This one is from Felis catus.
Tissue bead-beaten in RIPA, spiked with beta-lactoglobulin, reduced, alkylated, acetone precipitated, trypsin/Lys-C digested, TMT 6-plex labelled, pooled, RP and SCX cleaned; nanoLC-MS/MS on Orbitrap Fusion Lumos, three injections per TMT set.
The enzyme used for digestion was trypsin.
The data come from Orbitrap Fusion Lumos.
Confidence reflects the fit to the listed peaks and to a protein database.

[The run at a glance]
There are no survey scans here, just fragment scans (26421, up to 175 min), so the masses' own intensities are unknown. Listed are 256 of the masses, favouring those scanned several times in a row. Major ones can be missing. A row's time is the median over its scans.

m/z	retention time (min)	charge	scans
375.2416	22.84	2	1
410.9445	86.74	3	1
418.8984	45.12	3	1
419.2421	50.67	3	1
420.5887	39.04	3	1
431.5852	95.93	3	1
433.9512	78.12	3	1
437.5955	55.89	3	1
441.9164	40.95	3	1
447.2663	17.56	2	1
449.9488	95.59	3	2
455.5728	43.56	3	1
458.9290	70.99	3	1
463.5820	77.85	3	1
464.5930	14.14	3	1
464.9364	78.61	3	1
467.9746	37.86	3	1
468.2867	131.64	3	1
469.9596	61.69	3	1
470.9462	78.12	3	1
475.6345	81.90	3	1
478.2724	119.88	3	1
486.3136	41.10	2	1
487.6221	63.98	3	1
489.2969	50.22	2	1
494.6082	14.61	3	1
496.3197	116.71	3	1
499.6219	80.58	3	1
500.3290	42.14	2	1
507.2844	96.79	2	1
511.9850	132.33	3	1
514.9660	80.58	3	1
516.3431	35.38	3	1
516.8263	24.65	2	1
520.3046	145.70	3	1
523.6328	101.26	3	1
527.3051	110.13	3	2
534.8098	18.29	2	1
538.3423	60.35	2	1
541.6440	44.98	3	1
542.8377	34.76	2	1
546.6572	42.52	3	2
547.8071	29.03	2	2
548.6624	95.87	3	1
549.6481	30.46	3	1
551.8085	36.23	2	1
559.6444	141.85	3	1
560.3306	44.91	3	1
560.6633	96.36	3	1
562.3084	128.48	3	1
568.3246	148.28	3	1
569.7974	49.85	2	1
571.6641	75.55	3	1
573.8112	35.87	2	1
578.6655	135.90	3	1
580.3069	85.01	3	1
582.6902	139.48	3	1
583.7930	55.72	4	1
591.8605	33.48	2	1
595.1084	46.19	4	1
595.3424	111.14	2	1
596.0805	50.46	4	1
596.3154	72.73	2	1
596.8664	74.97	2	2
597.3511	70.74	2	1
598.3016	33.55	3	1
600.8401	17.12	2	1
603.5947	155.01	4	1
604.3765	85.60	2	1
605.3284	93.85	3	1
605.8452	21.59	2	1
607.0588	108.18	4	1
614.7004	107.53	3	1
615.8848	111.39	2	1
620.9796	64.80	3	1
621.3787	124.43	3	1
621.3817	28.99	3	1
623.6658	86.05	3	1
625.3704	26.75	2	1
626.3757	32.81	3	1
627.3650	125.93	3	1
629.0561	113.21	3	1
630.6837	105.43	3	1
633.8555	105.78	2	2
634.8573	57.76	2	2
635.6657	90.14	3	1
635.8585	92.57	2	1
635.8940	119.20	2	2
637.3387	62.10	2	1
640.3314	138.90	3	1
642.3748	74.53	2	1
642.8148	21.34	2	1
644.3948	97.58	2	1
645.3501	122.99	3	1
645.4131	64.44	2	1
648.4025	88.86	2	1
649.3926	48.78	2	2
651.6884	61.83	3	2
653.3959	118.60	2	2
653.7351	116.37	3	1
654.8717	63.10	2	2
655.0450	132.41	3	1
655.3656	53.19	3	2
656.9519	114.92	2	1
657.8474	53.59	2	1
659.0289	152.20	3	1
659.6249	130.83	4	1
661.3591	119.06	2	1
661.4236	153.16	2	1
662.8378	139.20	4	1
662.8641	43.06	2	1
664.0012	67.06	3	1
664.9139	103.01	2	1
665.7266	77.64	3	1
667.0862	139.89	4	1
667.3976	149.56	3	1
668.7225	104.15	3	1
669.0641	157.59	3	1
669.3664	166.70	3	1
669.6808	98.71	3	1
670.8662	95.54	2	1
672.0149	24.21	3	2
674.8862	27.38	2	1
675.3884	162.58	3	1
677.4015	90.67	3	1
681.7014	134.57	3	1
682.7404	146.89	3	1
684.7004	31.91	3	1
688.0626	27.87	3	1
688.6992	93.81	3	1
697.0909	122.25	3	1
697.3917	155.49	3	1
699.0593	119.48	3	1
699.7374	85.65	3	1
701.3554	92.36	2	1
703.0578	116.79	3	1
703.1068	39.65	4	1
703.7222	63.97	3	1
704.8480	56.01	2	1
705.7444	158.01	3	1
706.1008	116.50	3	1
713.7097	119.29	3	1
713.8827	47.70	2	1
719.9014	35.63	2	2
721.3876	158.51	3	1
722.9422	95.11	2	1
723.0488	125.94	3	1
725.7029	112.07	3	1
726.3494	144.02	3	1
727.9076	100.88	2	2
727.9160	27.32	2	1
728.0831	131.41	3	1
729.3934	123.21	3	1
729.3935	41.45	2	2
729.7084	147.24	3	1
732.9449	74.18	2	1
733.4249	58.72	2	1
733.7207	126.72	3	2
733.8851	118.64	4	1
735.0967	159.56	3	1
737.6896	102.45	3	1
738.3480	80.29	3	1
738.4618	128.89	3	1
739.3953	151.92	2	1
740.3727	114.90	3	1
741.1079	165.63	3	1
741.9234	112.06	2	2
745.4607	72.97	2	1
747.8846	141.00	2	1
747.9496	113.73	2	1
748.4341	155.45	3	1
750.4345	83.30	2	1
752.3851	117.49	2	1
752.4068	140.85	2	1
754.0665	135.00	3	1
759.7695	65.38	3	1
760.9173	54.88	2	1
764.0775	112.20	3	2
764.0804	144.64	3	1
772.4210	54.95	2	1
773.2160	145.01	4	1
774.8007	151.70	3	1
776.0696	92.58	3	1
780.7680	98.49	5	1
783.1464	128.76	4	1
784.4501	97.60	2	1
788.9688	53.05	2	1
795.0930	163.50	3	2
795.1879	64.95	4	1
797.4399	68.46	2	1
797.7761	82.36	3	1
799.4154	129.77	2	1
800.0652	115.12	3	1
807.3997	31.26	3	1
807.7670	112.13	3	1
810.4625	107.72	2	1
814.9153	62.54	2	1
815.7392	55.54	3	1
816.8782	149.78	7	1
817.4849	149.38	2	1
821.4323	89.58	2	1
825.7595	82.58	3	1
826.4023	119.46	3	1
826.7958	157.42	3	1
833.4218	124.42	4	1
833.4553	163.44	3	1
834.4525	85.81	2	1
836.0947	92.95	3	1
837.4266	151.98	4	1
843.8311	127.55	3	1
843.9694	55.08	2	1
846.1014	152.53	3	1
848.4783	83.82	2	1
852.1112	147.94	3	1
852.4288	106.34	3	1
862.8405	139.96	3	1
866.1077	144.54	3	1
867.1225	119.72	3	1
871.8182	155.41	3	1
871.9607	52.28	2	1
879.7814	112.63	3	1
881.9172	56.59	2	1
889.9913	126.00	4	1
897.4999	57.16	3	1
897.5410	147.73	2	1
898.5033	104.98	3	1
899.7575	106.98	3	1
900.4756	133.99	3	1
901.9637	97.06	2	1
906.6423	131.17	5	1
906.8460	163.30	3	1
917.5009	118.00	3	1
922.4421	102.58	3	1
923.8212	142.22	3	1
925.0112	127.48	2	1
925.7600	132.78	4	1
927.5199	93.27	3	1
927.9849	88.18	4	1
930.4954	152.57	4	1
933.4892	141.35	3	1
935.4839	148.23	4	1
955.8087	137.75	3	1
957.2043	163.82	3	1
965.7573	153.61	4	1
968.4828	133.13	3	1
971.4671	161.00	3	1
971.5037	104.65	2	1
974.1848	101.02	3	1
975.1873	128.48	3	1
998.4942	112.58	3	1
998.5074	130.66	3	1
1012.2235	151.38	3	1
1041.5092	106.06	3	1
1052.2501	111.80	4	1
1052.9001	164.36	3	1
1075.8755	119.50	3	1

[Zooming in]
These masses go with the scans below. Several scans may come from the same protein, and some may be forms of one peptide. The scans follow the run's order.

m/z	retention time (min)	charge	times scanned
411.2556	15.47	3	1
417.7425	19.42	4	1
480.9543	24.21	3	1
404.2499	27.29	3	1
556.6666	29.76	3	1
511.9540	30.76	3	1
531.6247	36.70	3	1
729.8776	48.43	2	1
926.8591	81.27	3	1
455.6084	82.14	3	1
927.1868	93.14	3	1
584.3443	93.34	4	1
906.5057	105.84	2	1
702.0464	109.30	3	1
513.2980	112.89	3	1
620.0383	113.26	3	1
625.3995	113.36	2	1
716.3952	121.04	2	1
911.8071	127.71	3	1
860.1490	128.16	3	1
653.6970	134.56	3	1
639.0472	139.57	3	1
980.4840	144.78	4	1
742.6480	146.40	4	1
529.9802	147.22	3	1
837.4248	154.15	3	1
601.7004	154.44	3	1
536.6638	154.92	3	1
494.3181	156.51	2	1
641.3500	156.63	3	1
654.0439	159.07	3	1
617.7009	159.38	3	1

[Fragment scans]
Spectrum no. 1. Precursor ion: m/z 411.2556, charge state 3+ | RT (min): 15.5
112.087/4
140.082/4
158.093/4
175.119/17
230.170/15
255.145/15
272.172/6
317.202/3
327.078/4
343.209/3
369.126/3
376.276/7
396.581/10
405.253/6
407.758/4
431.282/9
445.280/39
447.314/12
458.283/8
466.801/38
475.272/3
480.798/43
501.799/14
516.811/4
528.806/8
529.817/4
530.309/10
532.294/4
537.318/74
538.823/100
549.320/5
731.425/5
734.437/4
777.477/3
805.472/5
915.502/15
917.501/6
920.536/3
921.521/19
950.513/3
Ion assignments:
- 175.119: y1 +R
- 272.172: y2 +P
- 343.209: y3 +A
- 407.758: y6++ +GGK[+229.1629]
- 458.283: y7++ +T
- 317.202: b1 +[+229.1629]-S
- 475.272: b3 +TG
- 532.294: b4 +G
- 445.280: b5++ +K[+229.1629]
- 480.798: b6++ +A
- 158.093: y1-NH3
- 255.145: y2-NH3
- 405.253: parent-H2O+++
- 112.087: Imm-R-NH3
- 230.170: cleaved tag
Ranked matches:
1. [+229.1629]-STGGK[+229.1629]APR	confident
Source protein: Histone H3 (H3-3B, A0ABI7WSP2)

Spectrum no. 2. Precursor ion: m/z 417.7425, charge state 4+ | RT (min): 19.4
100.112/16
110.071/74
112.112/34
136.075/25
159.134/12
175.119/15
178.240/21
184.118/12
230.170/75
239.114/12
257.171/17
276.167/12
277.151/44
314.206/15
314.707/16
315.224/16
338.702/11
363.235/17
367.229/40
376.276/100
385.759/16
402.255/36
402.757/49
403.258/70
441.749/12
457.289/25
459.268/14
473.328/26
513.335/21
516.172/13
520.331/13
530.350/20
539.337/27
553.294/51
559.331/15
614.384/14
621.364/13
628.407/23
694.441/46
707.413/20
Ion assignments:
- 376.276: y1 +K[+229.1629]
- 513.335: y2 +H
- 257.171: y2++
- 614.384: y3 +T
- 459.268: y6++ +TTT
- 367.229: b1 +[+229.1629]-H
- 184.118: b1++
- 553.294: b3 +AD
- 277.151: b3++
- 110.071: Imm-H
- 230.170: cleaved tag
Ranked matches:
1. [+229.1629]-HADVVTTTTHK[+229.1629]	confident
Source protein: Serine hydroxymethyltransferase (SHMT2, A0ABI7YGU1)

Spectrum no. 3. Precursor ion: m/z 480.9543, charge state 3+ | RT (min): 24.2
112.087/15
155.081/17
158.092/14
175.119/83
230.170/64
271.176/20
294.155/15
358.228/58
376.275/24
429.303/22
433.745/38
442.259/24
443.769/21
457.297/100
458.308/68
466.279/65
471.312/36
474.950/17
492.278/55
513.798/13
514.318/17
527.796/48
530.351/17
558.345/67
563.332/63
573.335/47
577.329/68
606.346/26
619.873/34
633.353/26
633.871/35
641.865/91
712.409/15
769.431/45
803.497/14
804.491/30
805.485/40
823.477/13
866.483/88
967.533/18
Ion assignments:
- 175.119: y1 +R
- 458.308: y4 +AVL
- 573.335: y5 +D
- 442.259: y8++ +PGR
- 358.228: b2 +[+229.1629]-GA
- 457.297: b3 +V
- 558.345: b4 +T
- 492.278: b8++
- 527.796: b9++ +A
- 577.329: b10++ +V
- 633.871: b11++ +L
- 158.092: y1-NH3
- 271.176: y2-NH3
- 769.431: y7-NH3
- 866.483: y8-NH3
- 433.745: y8-NH3++
- 967.533: y9-NH3
- 429.303: a3
- 530.351: a4
- 474.950: parent-H2O+++
- 155.081: internal-PG
- 112.087: Imm-R-NH3
- 230.170: cleaved tag
Ranked matches:
1. [+229.1629]-GAVTPGRDAVLR	confident
Source protein: Ig-like domain-containing protein (A1BG, A0ABI8APP3)

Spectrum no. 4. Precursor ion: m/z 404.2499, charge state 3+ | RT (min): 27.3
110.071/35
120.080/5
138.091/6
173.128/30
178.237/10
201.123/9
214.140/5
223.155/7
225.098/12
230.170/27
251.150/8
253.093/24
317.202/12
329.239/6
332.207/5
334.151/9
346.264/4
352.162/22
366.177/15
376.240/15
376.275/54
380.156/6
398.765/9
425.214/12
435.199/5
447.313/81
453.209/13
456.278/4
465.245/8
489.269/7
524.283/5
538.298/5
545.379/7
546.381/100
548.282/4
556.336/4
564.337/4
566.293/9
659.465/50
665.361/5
Ion assignments:
- 376.275: y1 +K[+229.1629]
- 447.313: y2 +A
- 546.381: y3 +V
- 659.465: y4 +L
- 398.765: y5++ +H
- 456.278: y6++ +D
- 556.336: y8++ +TV
- 201.123: b2 +VT
- 665.361: b6
- 173.128: a2
- 223.155: internal-HL-CO
- 225.098: internal-DH-CO
- 251.150: internal-HL
- 253.093: internal-DH
- 352.162: internal-VDH
- 366.177: internal-DHL
- 453.209: internal-TVDH
- 465.245: internal-VDHL
- 110.071: Imm-H
- 230.170: cleaved tag
Ranked matches:
1. VTVDHLVAK[+229.1629]	confident
Source protein: Matrilysin (MMP7, P55032)

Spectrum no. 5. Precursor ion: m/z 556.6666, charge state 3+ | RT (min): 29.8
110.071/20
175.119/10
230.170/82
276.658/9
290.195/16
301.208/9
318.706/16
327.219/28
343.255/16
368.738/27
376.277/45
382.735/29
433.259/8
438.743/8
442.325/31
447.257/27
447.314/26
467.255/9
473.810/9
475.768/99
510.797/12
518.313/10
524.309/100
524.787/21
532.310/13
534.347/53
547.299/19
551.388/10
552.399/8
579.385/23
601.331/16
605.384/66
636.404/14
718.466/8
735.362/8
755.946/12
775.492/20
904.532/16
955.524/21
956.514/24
Ion assignments:
- 376.277: y1 +K[+229.1629]
- 447.314: y2 +A
- 534.347: y3 +S
- 605.384: y4 +A
- 718.466: y5 +L
- 775.492: y6 +G
- 904.532: y7 +E
- 343.255: b1 +[+229.1629]-L
- 442.325: b2 +V
- 579.385: b3 +H
- 290.195: b3++
- 636.404: b4 +G
- 318.706: b4++
- 382.735: b5++ +Q
- 447.257: b6++ +E
- 475.768: b7++ +G
- 532.310: b8++ +L
- 438.743: b6-NH3++
- 467.255: b7-NH3++
- 551.388: a3
- 110.071: Imm-H
- 230.170: cleaved tag
Ranked matches:
1. [+229.1629]-LVHGQEGLASAK[+229.1629]	confident
Source protein: Tyrosine--tRNA ligase (YARS2, A0ABI7Y5A3)

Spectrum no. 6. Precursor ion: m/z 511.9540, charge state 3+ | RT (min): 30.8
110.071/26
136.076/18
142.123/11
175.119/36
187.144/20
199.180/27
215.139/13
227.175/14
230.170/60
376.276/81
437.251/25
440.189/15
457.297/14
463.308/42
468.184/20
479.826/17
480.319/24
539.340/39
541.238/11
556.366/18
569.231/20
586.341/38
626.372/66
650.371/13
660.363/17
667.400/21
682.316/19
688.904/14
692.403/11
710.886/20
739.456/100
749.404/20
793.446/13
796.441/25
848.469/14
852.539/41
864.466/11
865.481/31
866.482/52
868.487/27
Ion assignments:
- 376.276: y1 +K[+229.1629]
- 463.308: y2 +S
- 626.372: y3 +Y
- 739.456: y4 +L
- 852.539: y5 +I
- 660.363: y10++
- 710.886: y11++ +T
- 215.139: b2 +IT
- 682.316: b7
- 187.144: a2
- 199.180: internal-IL-CO
- 227.175: internal-IL
- 110.071: Imm-H
- 136.076: Imm-Y
- 230.170: cleaved tag
Ranked matches:
1. ITDSAGHILYSK[+229.1629]	confident
Source protein: GOLD domain-containing protein (TMED10, A0ABI7YFN7)

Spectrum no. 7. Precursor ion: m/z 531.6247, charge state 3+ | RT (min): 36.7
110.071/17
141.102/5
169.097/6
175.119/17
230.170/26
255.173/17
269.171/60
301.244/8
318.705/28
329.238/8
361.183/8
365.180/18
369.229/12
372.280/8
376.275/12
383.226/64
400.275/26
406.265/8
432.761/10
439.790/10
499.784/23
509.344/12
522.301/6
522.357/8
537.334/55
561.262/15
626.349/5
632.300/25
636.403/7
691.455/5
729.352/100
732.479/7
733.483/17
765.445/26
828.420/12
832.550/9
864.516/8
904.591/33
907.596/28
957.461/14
Ion assignments:
- 175.119: y1 +R
- 361.183: y3 +AD
- 561.262: y5 +AE
- 632.300: y6 +A
- 729.352: y7 +P
- 365.180: y7++
- 828.420: y8 +V
- 957.461: y9 +E
- 400.275: b2 +[+229.1629]-GI
- 537.334: b3 +H
- 269.171: b3++
- 636.403: b4 +V
- 318.705: b4++
- 765.445: b5 +E
- 383.226: b5++
- 864.516: b6 +V
- 432.761: b6++
- 372.280: a2
- 509.344: a3
- 141.102: internal-PA-CO
- 169.097: internal-PA
- 110.071: Imm-H
- 230.170: cleaved tag
Ranked matches:
1. [+229.1629]-GIHVEVPAAEADR	confident
Source protein: Electron transfer flavoprotein subunit beta (Etfb, M3VZA6)

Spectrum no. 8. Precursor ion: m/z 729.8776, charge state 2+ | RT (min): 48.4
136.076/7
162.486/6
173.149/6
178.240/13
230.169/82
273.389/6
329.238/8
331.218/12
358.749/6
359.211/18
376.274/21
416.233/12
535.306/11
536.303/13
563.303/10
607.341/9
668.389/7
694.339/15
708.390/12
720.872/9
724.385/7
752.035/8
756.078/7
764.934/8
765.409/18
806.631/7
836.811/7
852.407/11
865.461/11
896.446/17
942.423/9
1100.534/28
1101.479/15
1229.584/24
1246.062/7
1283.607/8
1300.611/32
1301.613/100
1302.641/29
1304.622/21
Ion assignments:
- 376.274: y1 +K[+229.1629]
- 536.303: y2 +C[+57.0215]
- 607.341: y3 +A
- 708.390: y4 +T
- 765.409: y5 +G
- 896.446: y6 +M
- 1100.534: y8 +GF
- 359.211: b1 +[+229.1629]-E
- 416.233: b2 +G
- 563.303: b3 +F
- 694.339: b4 +M
- 852.407: b6 +GT
- 331.218: a1
- 535.306: a3
- 720.872: parent-H2O++
- 230.169: cleaved tag
Ranked matches:
1. [+229.1629]-EGFMGTAC[+57.0215]K[+229.1629]	confident
Source protein: Tenascin C (TNC, A0ABI7X4E5)

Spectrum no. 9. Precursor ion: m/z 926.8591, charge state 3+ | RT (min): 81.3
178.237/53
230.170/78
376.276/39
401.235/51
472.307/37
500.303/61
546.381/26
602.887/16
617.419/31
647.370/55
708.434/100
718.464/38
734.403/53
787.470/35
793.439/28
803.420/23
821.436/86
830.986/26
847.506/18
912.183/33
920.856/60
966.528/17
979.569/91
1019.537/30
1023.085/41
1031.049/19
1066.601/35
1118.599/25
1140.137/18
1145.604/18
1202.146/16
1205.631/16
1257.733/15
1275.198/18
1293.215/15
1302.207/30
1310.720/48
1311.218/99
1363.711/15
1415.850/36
Ion assignments:
- 376.276: y1 +K[+229.1629]
- 546.381: y3 +GL
- 617.419: y4 +A
- 718.464: y5 +T
- 847.506: y6 +E
- 602.887: y7++ +K[+229.1629]
- 1415.850: y9 +PN
- 708.434: y9++
- 787.470: y11++ +GT
- 830.986: y12++ +S
- 979.569: y15++ +PTV
- 1023.085: y16++ +S
- 1066.601: y17++ +S
- 1140.137: y18++ +F
- 401.235: b2 +[+229.1629]-GN
- 500.303: b3 +V
- 647.370: b4 +F
- 734.403: b5 +S
- 821.436: b6 +S
- 1019.537: b8 +PT
- 1118.599: b9 +V
- 1205.631: b10 +S
- 1363.711: b12 +GT
- 966.528: b15++ +PNK[+229.1629]
- 1031.049: b16++ +E
- 1145.604: b19++ +TAG
- 1202.146: b20++ +L
- 803.420: b6-H2O
- 472.307: a3
- 793.439: a6
- 920.856: parent-H2O+++
- 230.170: cleaved tag
Ranked matches:
1. [+229.1629]-GNVFSSPTVSGTPNK[+229.1629]ETAGLK[+229.1629]	confident
Source protein: Caldesmon 1 (CALD1, A0ABI7WW06)

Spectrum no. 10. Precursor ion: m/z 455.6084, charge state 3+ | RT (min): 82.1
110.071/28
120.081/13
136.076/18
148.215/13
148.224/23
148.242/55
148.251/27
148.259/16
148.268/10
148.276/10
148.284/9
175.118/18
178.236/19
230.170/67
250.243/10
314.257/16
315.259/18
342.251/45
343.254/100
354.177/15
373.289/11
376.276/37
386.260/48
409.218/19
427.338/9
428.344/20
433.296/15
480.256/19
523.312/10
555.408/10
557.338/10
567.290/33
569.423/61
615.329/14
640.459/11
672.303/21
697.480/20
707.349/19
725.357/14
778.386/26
Ion assignments:
- 175.118: y1 +R
- 409.218: y3 +YA
- 480.256: y4 +A
- 567.290: y5 +S
- 725.357: y7 +GT
- 343.254: b1 +[+229.1629]-L
- 569.423: b3 +II
- 640.459: b4 +A
- 697.480: b5 +G
- 707.349: y7-H2O
- 354.177: y7-H2O++
- 778.386: y8-H2O
- 315.259: a1
- 428.344: a2
- 136.076: Imm-Y
- 230.170: cleaved tag
Ranked matches:
1. [+229.1629]-LIIAGTSAYAR	confident
Source protein: Serine hydroxymethyltransferase (SHMT2, A0ABI7YGU1)

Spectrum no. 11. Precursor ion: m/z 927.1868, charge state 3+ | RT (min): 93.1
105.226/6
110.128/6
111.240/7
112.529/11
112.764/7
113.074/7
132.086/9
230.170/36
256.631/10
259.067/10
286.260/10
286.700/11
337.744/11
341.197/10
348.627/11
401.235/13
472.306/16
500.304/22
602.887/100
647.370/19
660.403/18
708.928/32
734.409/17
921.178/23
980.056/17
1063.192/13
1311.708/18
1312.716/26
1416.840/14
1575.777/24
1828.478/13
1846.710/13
Compared with scan 9, this peptide measures about 0.98 Da heavier. The peaks in common include scan 9's b2, b3, b4, b5 and y7++. Moved by the same mass, divided by the ion's charge: scan 9's y9 to 1416.840, y9++ to 708.928, y15++ to 980.056.
Ion assignments:
- 602.887: y7++
- 660.403: y8++ +N[+0.9840]
- 1416.840: y9 +P
- 708.928: y9++
- 980.056: y15++
- 401.235: b2 +[+229.1629]-GN
- 500.304: b3 +V
- 647.370: b4 +F
- 734.409: b5 +S
- 1575.777: b14
- 472.306: a3
- 921.178: parent-H2O+++
- 230.170: cleaved tag
Ranked matches:
1. [+229.1629]-GNVFSSPTVSGTPN[+0.9840]K[+229.1629]ETAGLK[+229.1629]	fairly confident
Source protein: Caldesmon 1 (CALD1, A0ABI7WW06)

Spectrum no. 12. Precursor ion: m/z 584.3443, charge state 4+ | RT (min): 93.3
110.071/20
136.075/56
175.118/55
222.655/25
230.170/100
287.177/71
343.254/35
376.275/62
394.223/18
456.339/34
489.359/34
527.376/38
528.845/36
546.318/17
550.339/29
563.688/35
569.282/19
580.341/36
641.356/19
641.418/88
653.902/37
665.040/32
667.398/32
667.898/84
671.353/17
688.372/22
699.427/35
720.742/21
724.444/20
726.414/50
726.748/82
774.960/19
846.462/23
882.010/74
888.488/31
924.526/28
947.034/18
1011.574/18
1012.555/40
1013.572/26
Ion assignments:
- 175.118: y1 +R
- 222.655: y3++ +LR
- 287.177: y4++ +E
- 688.372: y5 +D
- 394.223: y6++ +V
- 888.488: y7 +T
- 343.254: b1 +[+229.1629]-I
- 456.339: b2 +L
- 527.376: b3 +A
- 699.427: b5 +GD
- 528.845: b6++ +K[+229.1629]
- 667.398: b8++ +NY
- 671.353: y5-NH3
- 136.075: Imm-Y
- 230.170: cleaved tag
Ranked matches:
1. [+229.1629]-ILAGDK[+229.1629]NYITVDELRR	confident
Source protein: Actinin alpha 1 (ACTN1, A0ABI8AET1)

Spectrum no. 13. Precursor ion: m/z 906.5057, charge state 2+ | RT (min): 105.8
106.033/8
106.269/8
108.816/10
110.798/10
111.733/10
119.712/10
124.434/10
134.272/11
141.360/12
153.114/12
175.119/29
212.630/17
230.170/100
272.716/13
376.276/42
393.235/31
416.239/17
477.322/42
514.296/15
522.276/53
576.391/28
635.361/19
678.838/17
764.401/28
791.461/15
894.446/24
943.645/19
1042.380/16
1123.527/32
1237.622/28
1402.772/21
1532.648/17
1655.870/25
Ion assignments:
- 376.276: y1 +K[+229.1629]
- 477.322: y2 +T
- 576.391: y3 +V
- 393.235: b1 +[+229.1629]-Y
- 522.276: b2 +E
- 635.361: b3 +L
- 764.401: b4 +E
- 1123.527: b7 +ETE
- 230.170: cleaved tag
Ranked matches:
1. [+229.1629]-YELEETEIVTK[+229.1629]	confident
Source protein: Caldesmon 1 (CALD1, A0ABI7WW06)

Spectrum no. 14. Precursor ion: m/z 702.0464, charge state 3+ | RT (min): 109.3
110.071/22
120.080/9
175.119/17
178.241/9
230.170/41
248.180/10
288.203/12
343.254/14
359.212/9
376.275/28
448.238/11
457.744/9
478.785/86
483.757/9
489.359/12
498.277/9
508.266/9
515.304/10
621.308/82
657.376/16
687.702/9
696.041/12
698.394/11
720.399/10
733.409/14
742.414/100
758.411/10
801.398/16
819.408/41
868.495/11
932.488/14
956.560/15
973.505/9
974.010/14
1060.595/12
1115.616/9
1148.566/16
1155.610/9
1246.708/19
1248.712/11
Ion assignments:
- 175.119: y1 +R
- 515.304: y4 +PSR
- 956.560: y9
- 478.785: y9++
- 742.414: y14++
- 359.212: b1 +[+229.1629]-E
- 621.308: b3 +FD
- 819.408: b5 +PT
- 932.488: b6 +I
- 1148.566: b8 +TD
- 498.277: y4-NH3
- 698.394: y6-NH3
- 868.495: y8-NH3
- 1155.610: y11-NH3
- 733.409: y14-H2O++
- 801.398: b5-H2O
- 696.041: parent-H2O+++
- 120.080: Imm-F
- 230.170: cleaved tag
Ranked matches:
1. [+229.1629]-EFDPTITDAGLSLPSRR	fairly confident
Source protein: Caldesmon 1 (CALD1, A0ABI7WW06)

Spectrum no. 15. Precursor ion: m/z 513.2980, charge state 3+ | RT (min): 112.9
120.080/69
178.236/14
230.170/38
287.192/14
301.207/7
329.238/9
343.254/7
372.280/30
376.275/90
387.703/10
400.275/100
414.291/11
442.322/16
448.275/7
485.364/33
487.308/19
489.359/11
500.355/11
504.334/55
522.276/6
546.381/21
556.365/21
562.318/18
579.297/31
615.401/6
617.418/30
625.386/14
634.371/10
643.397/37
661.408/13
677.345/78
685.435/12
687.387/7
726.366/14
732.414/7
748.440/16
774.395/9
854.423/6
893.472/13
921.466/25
Ion assignments:
- 376.275: y1 +K[+229.1629]
- 504.334: y2 +Q
- 617.418: y3 +I
- 301.207: b1 +[+229.1629]-A
- 448.275: b2 +F
- 562.318: b3 +N
- 677.345: b4 +D
- 774.395: b5 +P
- 921.466: b6 +F
- 487.308: y2-NH3
- 893.472: a6
- 120.080: Imm-F
- 230.170: cleaved tag
Ranked matches:
1. [+229.1629]-AFNDPFIQK[+229.1629]	confident
Source protein: Heat shock protein 105 kDa (HSPA4L, A0ABI7YCK3)

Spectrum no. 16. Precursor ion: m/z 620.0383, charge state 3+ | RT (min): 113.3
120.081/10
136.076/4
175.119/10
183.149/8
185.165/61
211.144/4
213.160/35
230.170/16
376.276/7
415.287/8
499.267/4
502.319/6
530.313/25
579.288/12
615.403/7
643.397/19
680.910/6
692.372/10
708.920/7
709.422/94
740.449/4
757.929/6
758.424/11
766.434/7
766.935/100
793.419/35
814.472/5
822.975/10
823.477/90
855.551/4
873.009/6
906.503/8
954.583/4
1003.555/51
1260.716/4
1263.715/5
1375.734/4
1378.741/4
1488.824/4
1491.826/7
Ion assignments: nothing assigned
Ranked matches: none found

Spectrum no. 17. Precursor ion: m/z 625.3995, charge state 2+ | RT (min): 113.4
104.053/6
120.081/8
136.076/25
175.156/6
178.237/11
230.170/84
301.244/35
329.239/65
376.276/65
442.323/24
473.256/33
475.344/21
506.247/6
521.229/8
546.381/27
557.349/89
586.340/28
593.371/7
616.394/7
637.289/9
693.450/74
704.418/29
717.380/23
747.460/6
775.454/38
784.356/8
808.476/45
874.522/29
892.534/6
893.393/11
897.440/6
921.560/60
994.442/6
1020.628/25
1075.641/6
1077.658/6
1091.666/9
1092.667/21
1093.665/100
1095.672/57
Ion assignments:
- 376.276: y1 +K[+229.1629]
- 475.344: y2 +V
- 546.381: y3 +A
- 693.450: y4 +F
- 808.476: y5 +D
- 921.560: y6 +I
- 329.239: b1 +[+229.1629]-V
- 442.323: b2 +I
- 557.349: b3 +D
- 704.418: b4 +F
- 775.454: b5 +A
- 874.522: b6 +V
- 301.244: a1
- 747.460: a5
- 616.394: parent-H2O++
- 120.081: Imm-F
- 230.170: cleaved tag
Ranked matches:
1. [+229.1629]-VIDFAVK[+229.1629]	confident
Source protein: Electron transfer flavoprotein subunit beta (Etfb, M3VZA6)

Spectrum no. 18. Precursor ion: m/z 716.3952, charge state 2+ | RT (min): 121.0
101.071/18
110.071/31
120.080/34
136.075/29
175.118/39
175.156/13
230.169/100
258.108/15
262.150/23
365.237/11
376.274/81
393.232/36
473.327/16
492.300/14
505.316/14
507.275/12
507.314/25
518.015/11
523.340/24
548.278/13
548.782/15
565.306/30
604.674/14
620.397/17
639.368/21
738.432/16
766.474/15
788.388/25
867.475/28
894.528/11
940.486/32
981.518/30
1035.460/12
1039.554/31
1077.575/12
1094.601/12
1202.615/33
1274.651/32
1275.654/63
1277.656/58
Ion assignments:
- 175.118: y1 +R
- 565.306: y4 +NLY
- 940.486: y7 +FVE
- 1039.554: y8 +V
- 393.232: b1 +[+229.1629]-Y
- 492.300: b2 +V
- 639.368: b3 +F
- 738.432: b4 +V
- 867.475: b5 +E
- 981.518: b6 +N
- 1094.601: b7 +L
- 548.278: y4-NH3
- 1077.575: b7-NH3
- 365.237: a1
- 120.080: Imm-F
- 136.075: Imm-Y
- 230.169: cleaved tag
Ranked matches:
1. [+229.1629]-YVFVENLYR	confident
Source protein: Deoxynucleoside kinase domain-containing protein (TK2, A0ABI7W428)

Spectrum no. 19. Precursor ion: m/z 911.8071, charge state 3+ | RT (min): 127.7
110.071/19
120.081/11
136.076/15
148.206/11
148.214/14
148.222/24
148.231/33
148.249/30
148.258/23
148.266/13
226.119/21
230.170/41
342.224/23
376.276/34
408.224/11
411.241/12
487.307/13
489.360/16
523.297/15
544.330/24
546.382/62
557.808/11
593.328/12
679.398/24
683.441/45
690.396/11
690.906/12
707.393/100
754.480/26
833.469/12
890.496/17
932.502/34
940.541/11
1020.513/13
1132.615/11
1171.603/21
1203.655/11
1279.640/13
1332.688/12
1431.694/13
Ion assignments:
- 376.276: y1 +K[+229.1629]
- 489.360: y2 +L
- 546.382: y3 +G
- 683.441: y4 +H
- 342.224: y4++
- 754.480: y5 +A
- 940.541: y7 +DA
- 1171.603: y9 +C[+57.0215]A
- 1431.694: y11 +ME
- 487.307: b3 +[+229.1629]-TGV
- 544.330: b4 +G
- 707.393: b5 +Y
- 932.502: b7 +PQ
- 1132.615: b9 +LS
- 1203.655: b10 +A
- 679.398: a5
- 226.119: internal-PQ
- 110.071: Imm-H
- 136.076: Imm-Y
- 230.170: cleaved tag
Ranked matches:
1. [+229.1629]-TGVGYPQLSAVMEC[+57.0215]ADAAHGLK[+229.1629]	confident
Source protein: a variant or close relative of GMP reductase (GMPR, A0ABI7Z306)

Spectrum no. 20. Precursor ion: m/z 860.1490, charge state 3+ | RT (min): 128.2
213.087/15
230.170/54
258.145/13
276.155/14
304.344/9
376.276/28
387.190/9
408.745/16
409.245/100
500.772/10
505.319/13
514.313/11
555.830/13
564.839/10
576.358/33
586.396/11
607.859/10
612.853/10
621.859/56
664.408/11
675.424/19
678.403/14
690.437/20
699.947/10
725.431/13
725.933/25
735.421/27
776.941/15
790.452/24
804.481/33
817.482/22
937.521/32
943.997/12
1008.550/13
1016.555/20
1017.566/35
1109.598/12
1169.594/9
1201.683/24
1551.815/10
Ion assignments:
- 376.276: y1 +K[+229.1629]
- 505.319: y2 +E
- 576.358: y3 +A
- 675.424: y4 +V
- 790.452: y5 +D
- 937.521: y6 +F
- 1008.550: y7 +A
- 1109.598: y8 +T
- 1551.815: y12
- 817.482: b3 +[+229.1629]-K[+229.1629]DD
- 409.245: b3++
- 514.313: b5++ +PL
- 564.839: b6++ +T
- 621.859: b7++ +N
- 678.403: b8++ +L
- 735.421: b9++ +N
- 555.830: b6-H2O++
- 612.853: b7-H2O++
- 776.941: b10-H2O++
- 943.997: b13-NH3++
- 213.087: internal-DP
- 230.170: cleaved tag
Ranked matches:
1. [+229.1629]-K[+229.1629]DDPLTNLNTAFDVAEK[+229.1629]	confident
Source protein: Actinin alpha 1 (ACTN1, A0ABI8AET1)

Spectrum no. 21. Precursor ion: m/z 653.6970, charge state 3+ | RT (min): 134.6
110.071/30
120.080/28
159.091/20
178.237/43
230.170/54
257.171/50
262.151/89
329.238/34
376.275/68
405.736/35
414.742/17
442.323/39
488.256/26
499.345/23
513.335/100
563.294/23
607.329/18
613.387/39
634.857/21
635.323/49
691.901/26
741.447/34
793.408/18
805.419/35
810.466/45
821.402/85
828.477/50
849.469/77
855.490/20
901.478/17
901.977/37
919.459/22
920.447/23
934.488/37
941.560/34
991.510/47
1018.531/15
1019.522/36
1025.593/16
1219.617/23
Ion assignments:
- 376.275: y1 +K[+229.1629]
- 513.335: y2 +H
- 257.171: y2++
- 855.490: y5 +DNL
- 1025.593: y7 +GL
- 488.256: b2 +[+229.1629]-EE
- 635.323: b3 +F
- 821.402: b4 +W
- 934.488: b5 +L
- 991.510: b6 +G
- 1219.617: b8 +LD
- 607.329: a3
- 793.408: a4
- 110.071: Imm-H
- 120.080: Imm-F
- 159.091: Imm-W
- 230.170: cleaved tag
Ranked matches:
1. [+229.1629]-EEFWLGLDNLHK[+229.1629]	confident
Source protein: Tenascin C (TNC, A0ABI7X4E5)

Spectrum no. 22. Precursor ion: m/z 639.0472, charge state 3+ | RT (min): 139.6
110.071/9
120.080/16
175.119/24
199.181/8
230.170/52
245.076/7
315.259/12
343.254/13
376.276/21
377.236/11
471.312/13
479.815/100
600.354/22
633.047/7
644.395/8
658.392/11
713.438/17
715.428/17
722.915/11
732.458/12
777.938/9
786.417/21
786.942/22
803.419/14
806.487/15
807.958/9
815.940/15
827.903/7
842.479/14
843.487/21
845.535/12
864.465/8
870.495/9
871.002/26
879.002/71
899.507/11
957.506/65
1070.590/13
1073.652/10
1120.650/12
Ion assignments:
- 175.119: y1 +R
- 732.458: y4 +AK[+229.1629]E
- 845.535: y5 +L
- 479.815: y6++ +L
- 1073.652: y7 +D
- 658.392: y9++ +LE
- 722.915: y10++ +E
- 786.942: y11++ +Q
- 343.254: b1 +[+229.1629]-I
- 471.312: b2 +Q
- 600.354: b3 +E
- 713.438: b4 +L
- 842.479: b5 +E
- 957.506: b6 +D
- 1070.590: b7 +L
- 806.487: b10++ +LAK[+229.1629]
- 871.002: b11++ +E
- 644.395: y3-NH3
- 715.428: y4-NH3
- 777.938: y11-H2O++
- 315.259: a1
- 633.047: parent-H2O+++
- 245.076: internal-ED
- 230.170: cleaved tag
Ranked matches:
1. [+229.1629]-IQELEDLLAK[+229.1629]ER	confident
Source protein: Lamin B1 (LMNB1, A0ABI7YMP2)

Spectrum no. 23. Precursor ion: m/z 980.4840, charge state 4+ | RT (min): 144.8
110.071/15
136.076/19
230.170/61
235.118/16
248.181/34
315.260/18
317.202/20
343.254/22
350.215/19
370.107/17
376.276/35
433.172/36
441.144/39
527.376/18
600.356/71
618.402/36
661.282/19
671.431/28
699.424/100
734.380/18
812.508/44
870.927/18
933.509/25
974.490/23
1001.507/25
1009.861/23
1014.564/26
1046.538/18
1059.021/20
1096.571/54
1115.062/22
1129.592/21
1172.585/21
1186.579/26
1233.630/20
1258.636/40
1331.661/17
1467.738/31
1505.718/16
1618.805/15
Ion assignments:
- 376.276: y1 +K[+229.1629]
- 618.402: y3 +LE
- 933.509: y6 +AED
- 1096.571: y7 +Y
- 1233.630: y8 +H
- 1467.738: y10 +PH
- 734.380: y10++
- 870.927: y12++ +C[+57.0215]I
- 1115.062: y16++
- 1172.585: y17++ +D
- 317.202: b1 +[+229.1629]-S
- 600.356: b4 +PSV
- 699.424: b5 +V
- 812.508: b6 +I
- 1014.564: b8 +SD
- 1129.592: b9 +D
- 1258.636: b10 +E
- 671.431: a5
- 235.118: internal-PH
- 433.172: internal-PGYD
- 661.282: internal-PGYDLD
- 110.071: Imm-H
- 136.076: Imm-Y
- 230.170: cleaved tag
Ranked matches:
1. [+229.1629]-SPSVVISDDEPGYDLDLFC[+57.0215]IPHHYAEDLEK[+229.1629]	confident
Source protein: Hypoxanthine phosphoribosyltransferase (HPRT1, A0ABI7W531)

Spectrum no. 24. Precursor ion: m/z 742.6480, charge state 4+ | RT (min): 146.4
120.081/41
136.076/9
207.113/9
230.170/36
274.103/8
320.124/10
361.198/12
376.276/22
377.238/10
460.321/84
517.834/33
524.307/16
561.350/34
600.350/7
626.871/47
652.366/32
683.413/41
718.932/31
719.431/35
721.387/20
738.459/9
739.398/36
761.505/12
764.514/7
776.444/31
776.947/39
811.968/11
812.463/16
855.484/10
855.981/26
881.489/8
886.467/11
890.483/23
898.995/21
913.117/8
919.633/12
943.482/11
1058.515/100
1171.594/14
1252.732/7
Ion assignments:
- 376.276: y1 +K[+229.1629]
- 919.633: y4 +SK[+229.1629]V
- 460.321: y4++
- 517.834: y5++ +N[+0.9840]
- 561.350: y6++ +S
- 1252.732: y7 +M
- 626.871: y7++
- 683.413: y8++ +I
- 718.932: y9++ +A
- 776.444: y10++ +D
- 811.968: y11++ +A
- 855.484: y12++ +S
- 898.995: y13++ +S
- 377.238: b1 +[+229.1629]-F
- 524.307: b2 +F
- 652.366: b3 +Q
- 739.398: b4 +S
- 886.467: b5 +F
- 943.482: b6 +G
- 1058.515: b7 +D
- 1171.594: b8 +L
- 890.483: y13-NH3++
- 721.387: b4-H2O
- 274.103: internal-SAD
- 320.124: internal-FGD
- 120.081: Imm-F
- 230.170: cleaved tag
- 719.431: y9++ iso1
- 776.947: y10++ iso1
- 812.463: y11++ iso1
Ranked matches:
1. [+229.1629]-FFQSFGDLSSADAIMSN[+0.9840]SK[+229.1629]VK[+229.1629]	confident
Source protein: a variant or close relative of Hemoglobin subunit beta-A/B (HBB, P07412)

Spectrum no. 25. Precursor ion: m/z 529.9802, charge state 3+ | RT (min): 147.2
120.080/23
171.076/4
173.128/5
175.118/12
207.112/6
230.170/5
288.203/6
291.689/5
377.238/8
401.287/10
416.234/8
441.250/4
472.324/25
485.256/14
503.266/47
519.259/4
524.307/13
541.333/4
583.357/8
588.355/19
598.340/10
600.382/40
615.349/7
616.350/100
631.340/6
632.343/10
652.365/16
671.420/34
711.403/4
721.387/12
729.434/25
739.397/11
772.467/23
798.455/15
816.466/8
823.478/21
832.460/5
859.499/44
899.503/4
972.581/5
Ion assignments:
- 175.118: y1 +R
- 288.203: y2 +L
- 401.287: y3 +L
- 472.324: y4 +A
- 600.382: y5 +Q
- 671.420: y6 +A
- 772.467: y7 +T
- 859.499: y8 +S
- 972.581: y9 +L
- 416.234: b2 +[+229.1629]-DA
- 503.266: b3 +S
- 616.350: b4 +L
- 729.434: b5 +L
- 816.466: b6 +S
- 583.357: y5-NH3
- 485.256: b3-H2O
- 598.340: b4-H2O
- 798.455: b6-H2O
- 899.503: b7-H2O
- 588.355: a4
- 524.307: parent-NH3+++
- 230.170: cleaved tag
Ranked matches:
1. [+229.1629]-DASLLSTAQALLR	confident
Source protein: NAD(+) diphosphatase (NUDT13, A0ABI7ZQ66)

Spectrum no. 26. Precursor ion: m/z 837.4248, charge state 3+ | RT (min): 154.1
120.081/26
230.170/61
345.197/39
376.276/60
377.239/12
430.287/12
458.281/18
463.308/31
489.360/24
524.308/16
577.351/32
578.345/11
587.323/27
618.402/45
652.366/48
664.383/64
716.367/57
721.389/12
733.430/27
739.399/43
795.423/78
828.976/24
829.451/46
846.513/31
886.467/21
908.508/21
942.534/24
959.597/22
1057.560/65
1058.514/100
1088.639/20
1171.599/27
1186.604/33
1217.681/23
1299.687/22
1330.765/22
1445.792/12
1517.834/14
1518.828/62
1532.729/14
Against scan 24, this peptide measures about 457.31 Da lighter. The peaks in common include scan 24's b1, b2, b3, b4, b5, b7, b8 and y1. Shifted by that mass: scan 24's y7 to 795.423 (y5 here).
Ion assignments:
- 376.276: y1 +K[+229.1629]
- 463.308: y2 +S
- 577.351: y3 +N
- 664.383: y4 +S
- 795.423: y5 +M
- 908.508: y6 +I
- 377.239: b1 +[+229.1629]-F
- 524.308: b2 +F
- 652.366: b3 +Q
- 739.399: b4 +S
- 886.467: b5 +F
- 1058.514: b7 +GD
- 1171.599: b8 +L
- 721.389: b4-H2O
- 120.081: Imm-F
- 230.170: cleaved tag
Ranked matches:
1. [+229.1629]-FFQSFGDLSSADAIMSNSK[+229.1629]	confident
Source protein: a variant or close relative of Hemoglobin subunit beta-A/B (HBB, P07412)

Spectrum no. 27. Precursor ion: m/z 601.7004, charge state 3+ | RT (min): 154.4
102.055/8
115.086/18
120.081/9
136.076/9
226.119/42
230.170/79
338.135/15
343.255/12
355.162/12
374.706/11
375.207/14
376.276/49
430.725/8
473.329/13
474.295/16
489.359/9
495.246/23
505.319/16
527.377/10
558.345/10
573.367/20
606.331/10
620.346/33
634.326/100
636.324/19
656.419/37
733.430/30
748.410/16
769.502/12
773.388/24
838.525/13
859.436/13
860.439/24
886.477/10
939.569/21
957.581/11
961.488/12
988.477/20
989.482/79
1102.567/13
Ion assignments:
- 376.276: y1 +K[+229.1629]
- 505.319: y2 +E
- 620.346: y3 +D
- 733.430: y4 +L
- 343.255: b1 +[+229.1629]-L
- 527.377: b3 +AI
- 656.419: b4 +E
- 769.502: b5 +L
- 957.581: b7 +ST
- 838.525: b6-H2O
- 939.569: b7-H2O
- 102.055: Imm-E
- 230.170: cleaved tag
Ranked matches:
1. [+229.1629]-LAIELSTLLDEK[+229.1629]	confident
Source protein: SH3 domain-containing protein (MIA2, A0ABI7WZ61)

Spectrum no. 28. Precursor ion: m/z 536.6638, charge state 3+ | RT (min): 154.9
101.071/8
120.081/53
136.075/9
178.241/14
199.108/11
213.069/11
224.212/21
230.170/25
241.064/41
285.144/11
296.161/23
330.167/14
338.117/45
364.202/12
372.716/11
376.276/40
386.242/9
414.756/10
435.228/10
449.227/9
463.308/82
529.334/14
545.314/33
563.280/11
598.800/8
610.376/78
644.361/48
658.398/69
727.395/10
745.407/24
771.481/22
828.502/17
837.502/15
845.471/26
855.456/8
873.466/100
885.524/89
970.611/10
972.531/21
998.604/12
Ion assignments:
- 376.276: y1 +K[+229.1629]
- 463.308: y2 +S
- 610.376: y3 +F
- 837.502: y6 +GGL
- 545.314: b3 +[+229.1629]-VTD
- 658.398: b4 +L
- 771.481: b5 +L
- 828.502: b6 +G
- 885.524: b7 +G
- 998.604: b8 +L
- 970.611: a8
- 330.167: internal-TDL
- 120.081: Imm-F
- 230.170: cleaved tag
Ranked matches:
1. [+229.1629]-VTDLLGGLFSK[+229.1629]	confident
Source protein: Mitochondrial import inner membrane translocase subunit TIM44 (TIMM44, A0ABI8AM27)

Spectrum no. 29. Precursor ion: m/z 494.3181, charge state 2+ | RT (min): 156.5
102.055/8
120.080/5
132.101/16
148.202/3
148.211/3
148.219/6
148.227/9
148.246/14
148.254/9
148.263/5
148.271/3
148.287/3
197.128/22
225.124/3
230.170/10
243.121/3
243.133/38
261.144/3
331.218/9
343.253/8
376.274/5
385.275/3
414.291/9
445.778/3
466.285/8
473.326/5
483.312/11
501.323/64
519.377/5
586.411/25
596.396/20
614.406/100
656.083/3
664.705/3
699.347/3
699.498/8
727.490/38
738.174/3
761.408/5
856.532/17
Ion assignments:
- 132.101: y1 +I
- 261.144: y2 +E
- 343.253: b1 +[+229.1629]-L
- 414.291: b2 +A
- 501.323: b3 +S
- 614.406: b4 +L
- 727.490: b5 +I
- 856.532: b6 +E
- 243.133: y2-H2O
- 483.312: b3-H2O
- 596.396: b4-H2O
- 473.326: a3
- 586.411: a4
- 699.498: a5
- 102.055: Imm-E
- 230.170: cleaved tag
Ranked matches:
1. [+229.1629]-LASLIEI	tentative
2. [+229.1629]-LASLLEL	tentative
Mass alone cannot separate the I and L versions.
Source protein: Fibromodulin (FMOD, A0ABI7XST2)

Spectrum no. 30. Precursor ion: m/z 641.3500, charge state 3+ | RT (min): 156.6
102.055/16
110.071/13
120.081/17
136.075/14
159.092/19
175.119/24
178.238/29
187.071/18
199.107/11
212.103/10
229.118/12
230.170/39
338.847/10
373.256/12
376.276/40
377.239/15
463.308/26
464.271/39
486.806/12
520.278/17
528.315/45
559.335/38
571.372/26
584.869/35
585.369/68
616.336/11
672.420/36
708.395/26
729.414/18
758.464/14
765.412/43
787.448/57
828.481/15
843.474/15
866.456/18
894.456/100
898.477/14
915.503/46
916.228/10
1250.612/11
Ion assignments:
- 175.119: y1 +R
- 373.256: y3 +VV
- 559.335: y4 +W
- 672.420: y5 +I
- 787.448: y6 +D
- 915.503: y7 +Q
- 377.239: b1 +[+229.1629]-F
- 464.271: b2 +S
- 708.395: b4 +PF
- 765.412: b5 +G
- 894.456: b6 +E
- 898.477: y7-NH3
- 866.456: a6
- 187.071: internal-GE
- 229.118: internal-DI
- 102.055: Imm-E
- 120.081: Imm-F
- 159.092: Imm-W
- 230.170: cleaved tag
Ranked matches:
1. [+229.1629]-FSPFGEIQDIWVVR	confident
Source protein: RRM domain-containing protein (RBM45, A0ABI7ZM93)

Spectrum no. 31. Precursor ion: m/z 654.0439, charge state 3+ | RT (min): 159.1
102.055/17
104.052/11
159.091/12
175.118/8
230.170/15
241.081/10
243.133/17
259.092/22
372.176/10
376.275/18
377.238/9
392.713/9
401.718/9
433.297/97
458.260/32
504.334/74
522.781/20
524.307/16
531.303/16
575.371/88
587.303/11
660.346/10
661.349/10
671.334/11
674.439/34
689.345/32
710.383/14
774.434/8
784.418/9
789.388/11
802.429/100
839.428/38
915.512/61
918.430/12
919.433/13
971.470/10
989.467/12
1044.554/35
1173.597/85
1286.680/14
Ion assignments:
- 376.275: y1 +K[+229.1629]
- 433.297: y2 +G
- 504.334: y3 +A
- 575.371: y4 +A
- 674.439: y5 +V
- 689.345: b4
- 802.429: b5 +L
- 915.512: b6 +L
- 1044.554: b7 +E
- 1173.597: b8 +E
- 1286.680: b9 +L
- 671.334: b4-H2O
- 784.418: b5-H2O
- 661.349: a4
- 774.434: a5
- 241.081: internal-EE-H2O
- 243.133: internal-LE
- 259.092: internal-EE
- 372.176: internal-LEE
- 102.055: Imm-E
- 159.091: Imm-W
- 230.170: cleaved tag
Ranked matches:
1. [+229.1629]-EWGSLLEELVAAGK[+229.1629]	confident
Source protein: ATP-dependent 6-phosphofructokinase (PFKL, A0ABI7XWV2)

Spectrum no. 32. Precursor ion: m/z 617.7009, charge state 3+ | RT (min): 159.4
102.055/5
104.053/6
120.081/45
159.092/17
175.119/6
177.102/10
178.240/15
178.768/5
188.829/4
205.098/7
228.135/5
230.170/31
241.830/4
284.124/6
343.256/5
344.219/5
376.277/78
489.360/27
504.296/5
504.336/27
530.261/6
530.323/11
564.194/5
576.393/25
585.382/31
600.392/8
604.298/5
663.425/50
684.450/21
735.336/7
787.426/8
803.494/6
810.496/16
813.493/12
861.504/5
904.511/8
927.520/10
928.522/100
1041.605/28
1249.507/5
Ion assignments:
- 376.277: y1 +K[+229.1629]
- 489.360: y2 +L
- 576.393: y3 +S
- 663.425: y4 +S
- 810.496: y5 +F
- 343.256: b1 +[+229.1629]-I
- 585.382: b3 +LE
- 684.450: b4 +V
- 813.493: b5 +E
- 928.522: b6 +D
- 1041.605: b7 +L
- 102.055: Imm-E
- 120.081: Imm-F
- 230.170: cleaved tag
Ranked matches:
1. [+229.1629]-ILEVEDLFSSLK[+229.1629]	confident
Source protein: Protein PALS1 (PALS1, A0ABI8AA53)

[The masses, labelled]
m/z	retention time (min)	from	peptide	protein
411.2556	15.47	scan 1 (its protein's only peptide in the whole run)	[+229.1629]-STGGK[+229.1629]APR	H3-3B (rests on one peptide)
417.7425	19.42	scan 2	[+229.1629]-HADVVTTTTHK[+229.1629]	SHMT2
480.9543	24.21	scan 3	[+229.1629]-GAVTPGRDAVLR	A1BG
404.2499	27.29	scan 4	VTVDHLVAK[+229.1629]	MMP7
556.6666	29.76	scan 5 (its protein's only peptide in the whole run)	[+229.1629]-LVHGQEGLASAK[+229.1629]	YARS2 (rests on one peptide)
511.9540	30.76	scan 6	ITDSAGHILYSK[+229.1629]	TMED10
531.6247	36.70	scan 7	[+229.1629]-GIHVEVPAAEADR	Etfb
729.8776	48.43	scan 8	[+229.1629]-EGFMGTAC[+57.0215]K[+229.1629]	TNC
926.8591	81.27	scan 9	[+229.1629]-GNVFSSPTVSGTPNK[+229.1629]ETAGLK[+229.1629]	CALD1
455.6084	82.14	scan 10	[+229.1629]-LIIAGTSAYAR	SHMT2
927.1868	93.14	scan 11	[+229.1629]-GNVFSSPTVSGTPN[+0.9840]K[+229.1629]ETAGLK[+229.1629]	CALD1
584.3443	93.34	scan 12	[+229.1629]-ILAGDK[+229.1629]NYITVDELRR	ACTN1
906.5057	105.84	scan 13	[+229.1629]-YELEETEIVTK[+229.1629]	CALD1
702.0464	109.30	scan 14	[+229.1629]-EFDPTITDAGLSLPSRR	CALD1
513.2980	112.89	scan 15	[+229.1629]-AFNDPFIQK[+229.1629]	HSPA4L
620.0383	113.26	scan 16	unassigned	-
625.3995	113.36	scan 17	[+229.1629]-VIDFAVK[+229.1629]	Etfb
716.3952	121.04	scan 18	[+229.1629]-YVFVENLYR	TK2
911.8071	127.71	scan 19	[+229.1629]-TGVGYPQLSAVMEC[+57.0215]ADAAHGLK[+229.1629]	a variant or close relative of GMPR
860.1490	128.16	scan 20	[+229.1629]-K[+229.1629]DDPLTNLNTAFDVAEK[+229.1629]	ACTN1
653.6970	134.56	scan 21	[+229.1629]-EEFWLGLDNLHK[+229.1629]	TNC
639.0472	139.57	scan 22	[+229.1629]-IQELEDLLAK[+229.1629]ER	LMNB1
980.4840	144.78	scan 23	[+229.1629]-SPSVVISDDEPGYDLDLFC[+57.0215]IPHHYAEDLEK[+229.1629]	HPRT1
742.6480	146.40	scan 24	[+229.1629]-FFQSFGDLSSADAIMSN[+0.9840]SK[+229.1629]VK[+229.1629]	a variant or close relative of HBB
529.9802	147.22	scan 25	[+229.1629]-DASLLSTAQALLR	NUDT13
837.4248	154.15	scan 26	[+229.1629]-FFQSFGDLSSADAIMSNSK[+229.1629]	a variant or close relative of HBB
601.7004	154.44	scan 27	[+229.1629]-LAIELSTLLDEK[+229.1629]	MIA2
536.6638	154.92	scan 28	[+229.1629]-VTDLLGGLFSK[+229.1629]	TIMM44
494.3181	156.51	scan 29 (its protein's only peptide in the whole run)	[+229.1629]-LASLIEI (I or L uncertain)	FMOD (rests on one peptide)
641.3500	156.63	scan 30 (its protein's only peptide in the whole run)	[+229.1629]-FSPFGEIQDIWVVR	RBM45 (rests on one peptide)
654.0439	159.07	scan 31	[+229.1629]-EWGSLLEELVAAGK[+229.1629]	PFKL
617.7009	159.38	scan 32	[+229.1629]-ILEVEDLFSSLK[+229.1629]	PALS1

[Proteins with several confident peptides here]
- Scans 2 and 10: 2 peptides of Serine hydroxymethyltransferase (SHMT2, A0ABI7YGU1). These scans cover residues 548-558 and 598-608 of its 832 residues.
- Scans 7 and 17: 2 peptides of Electron transfer flavoprotein subunit beta (Etfb, M3VZA6). These scans cover residues 13-19 and 86-98 of its 255 residues.
- Scans 8 and 21: 2 peptides of Tenascin C (TNC, A0ABI7X4E5). These scans cover residues 551-559 and 2143-2154 of its 2292 residues.
- Scans 9, 11, 13 and 14: 3 peptides of Caldesmon 1 (CALD1, A0ABI7WW06). These scans cover residues 120-136, 160-170 and 671-691 of its 786 residues.
- Scans 12 and 20: 2 peptides of Actinin alpha 1 (ACTN1, A0ABI8AET1). These scans cover residues 198-214 and 835-850 of its 892 residues.
- Scans 24 and 26: 2 peptides of Hemoglobin subunit beta-A/B (HBB, P07412) or of its close relatives.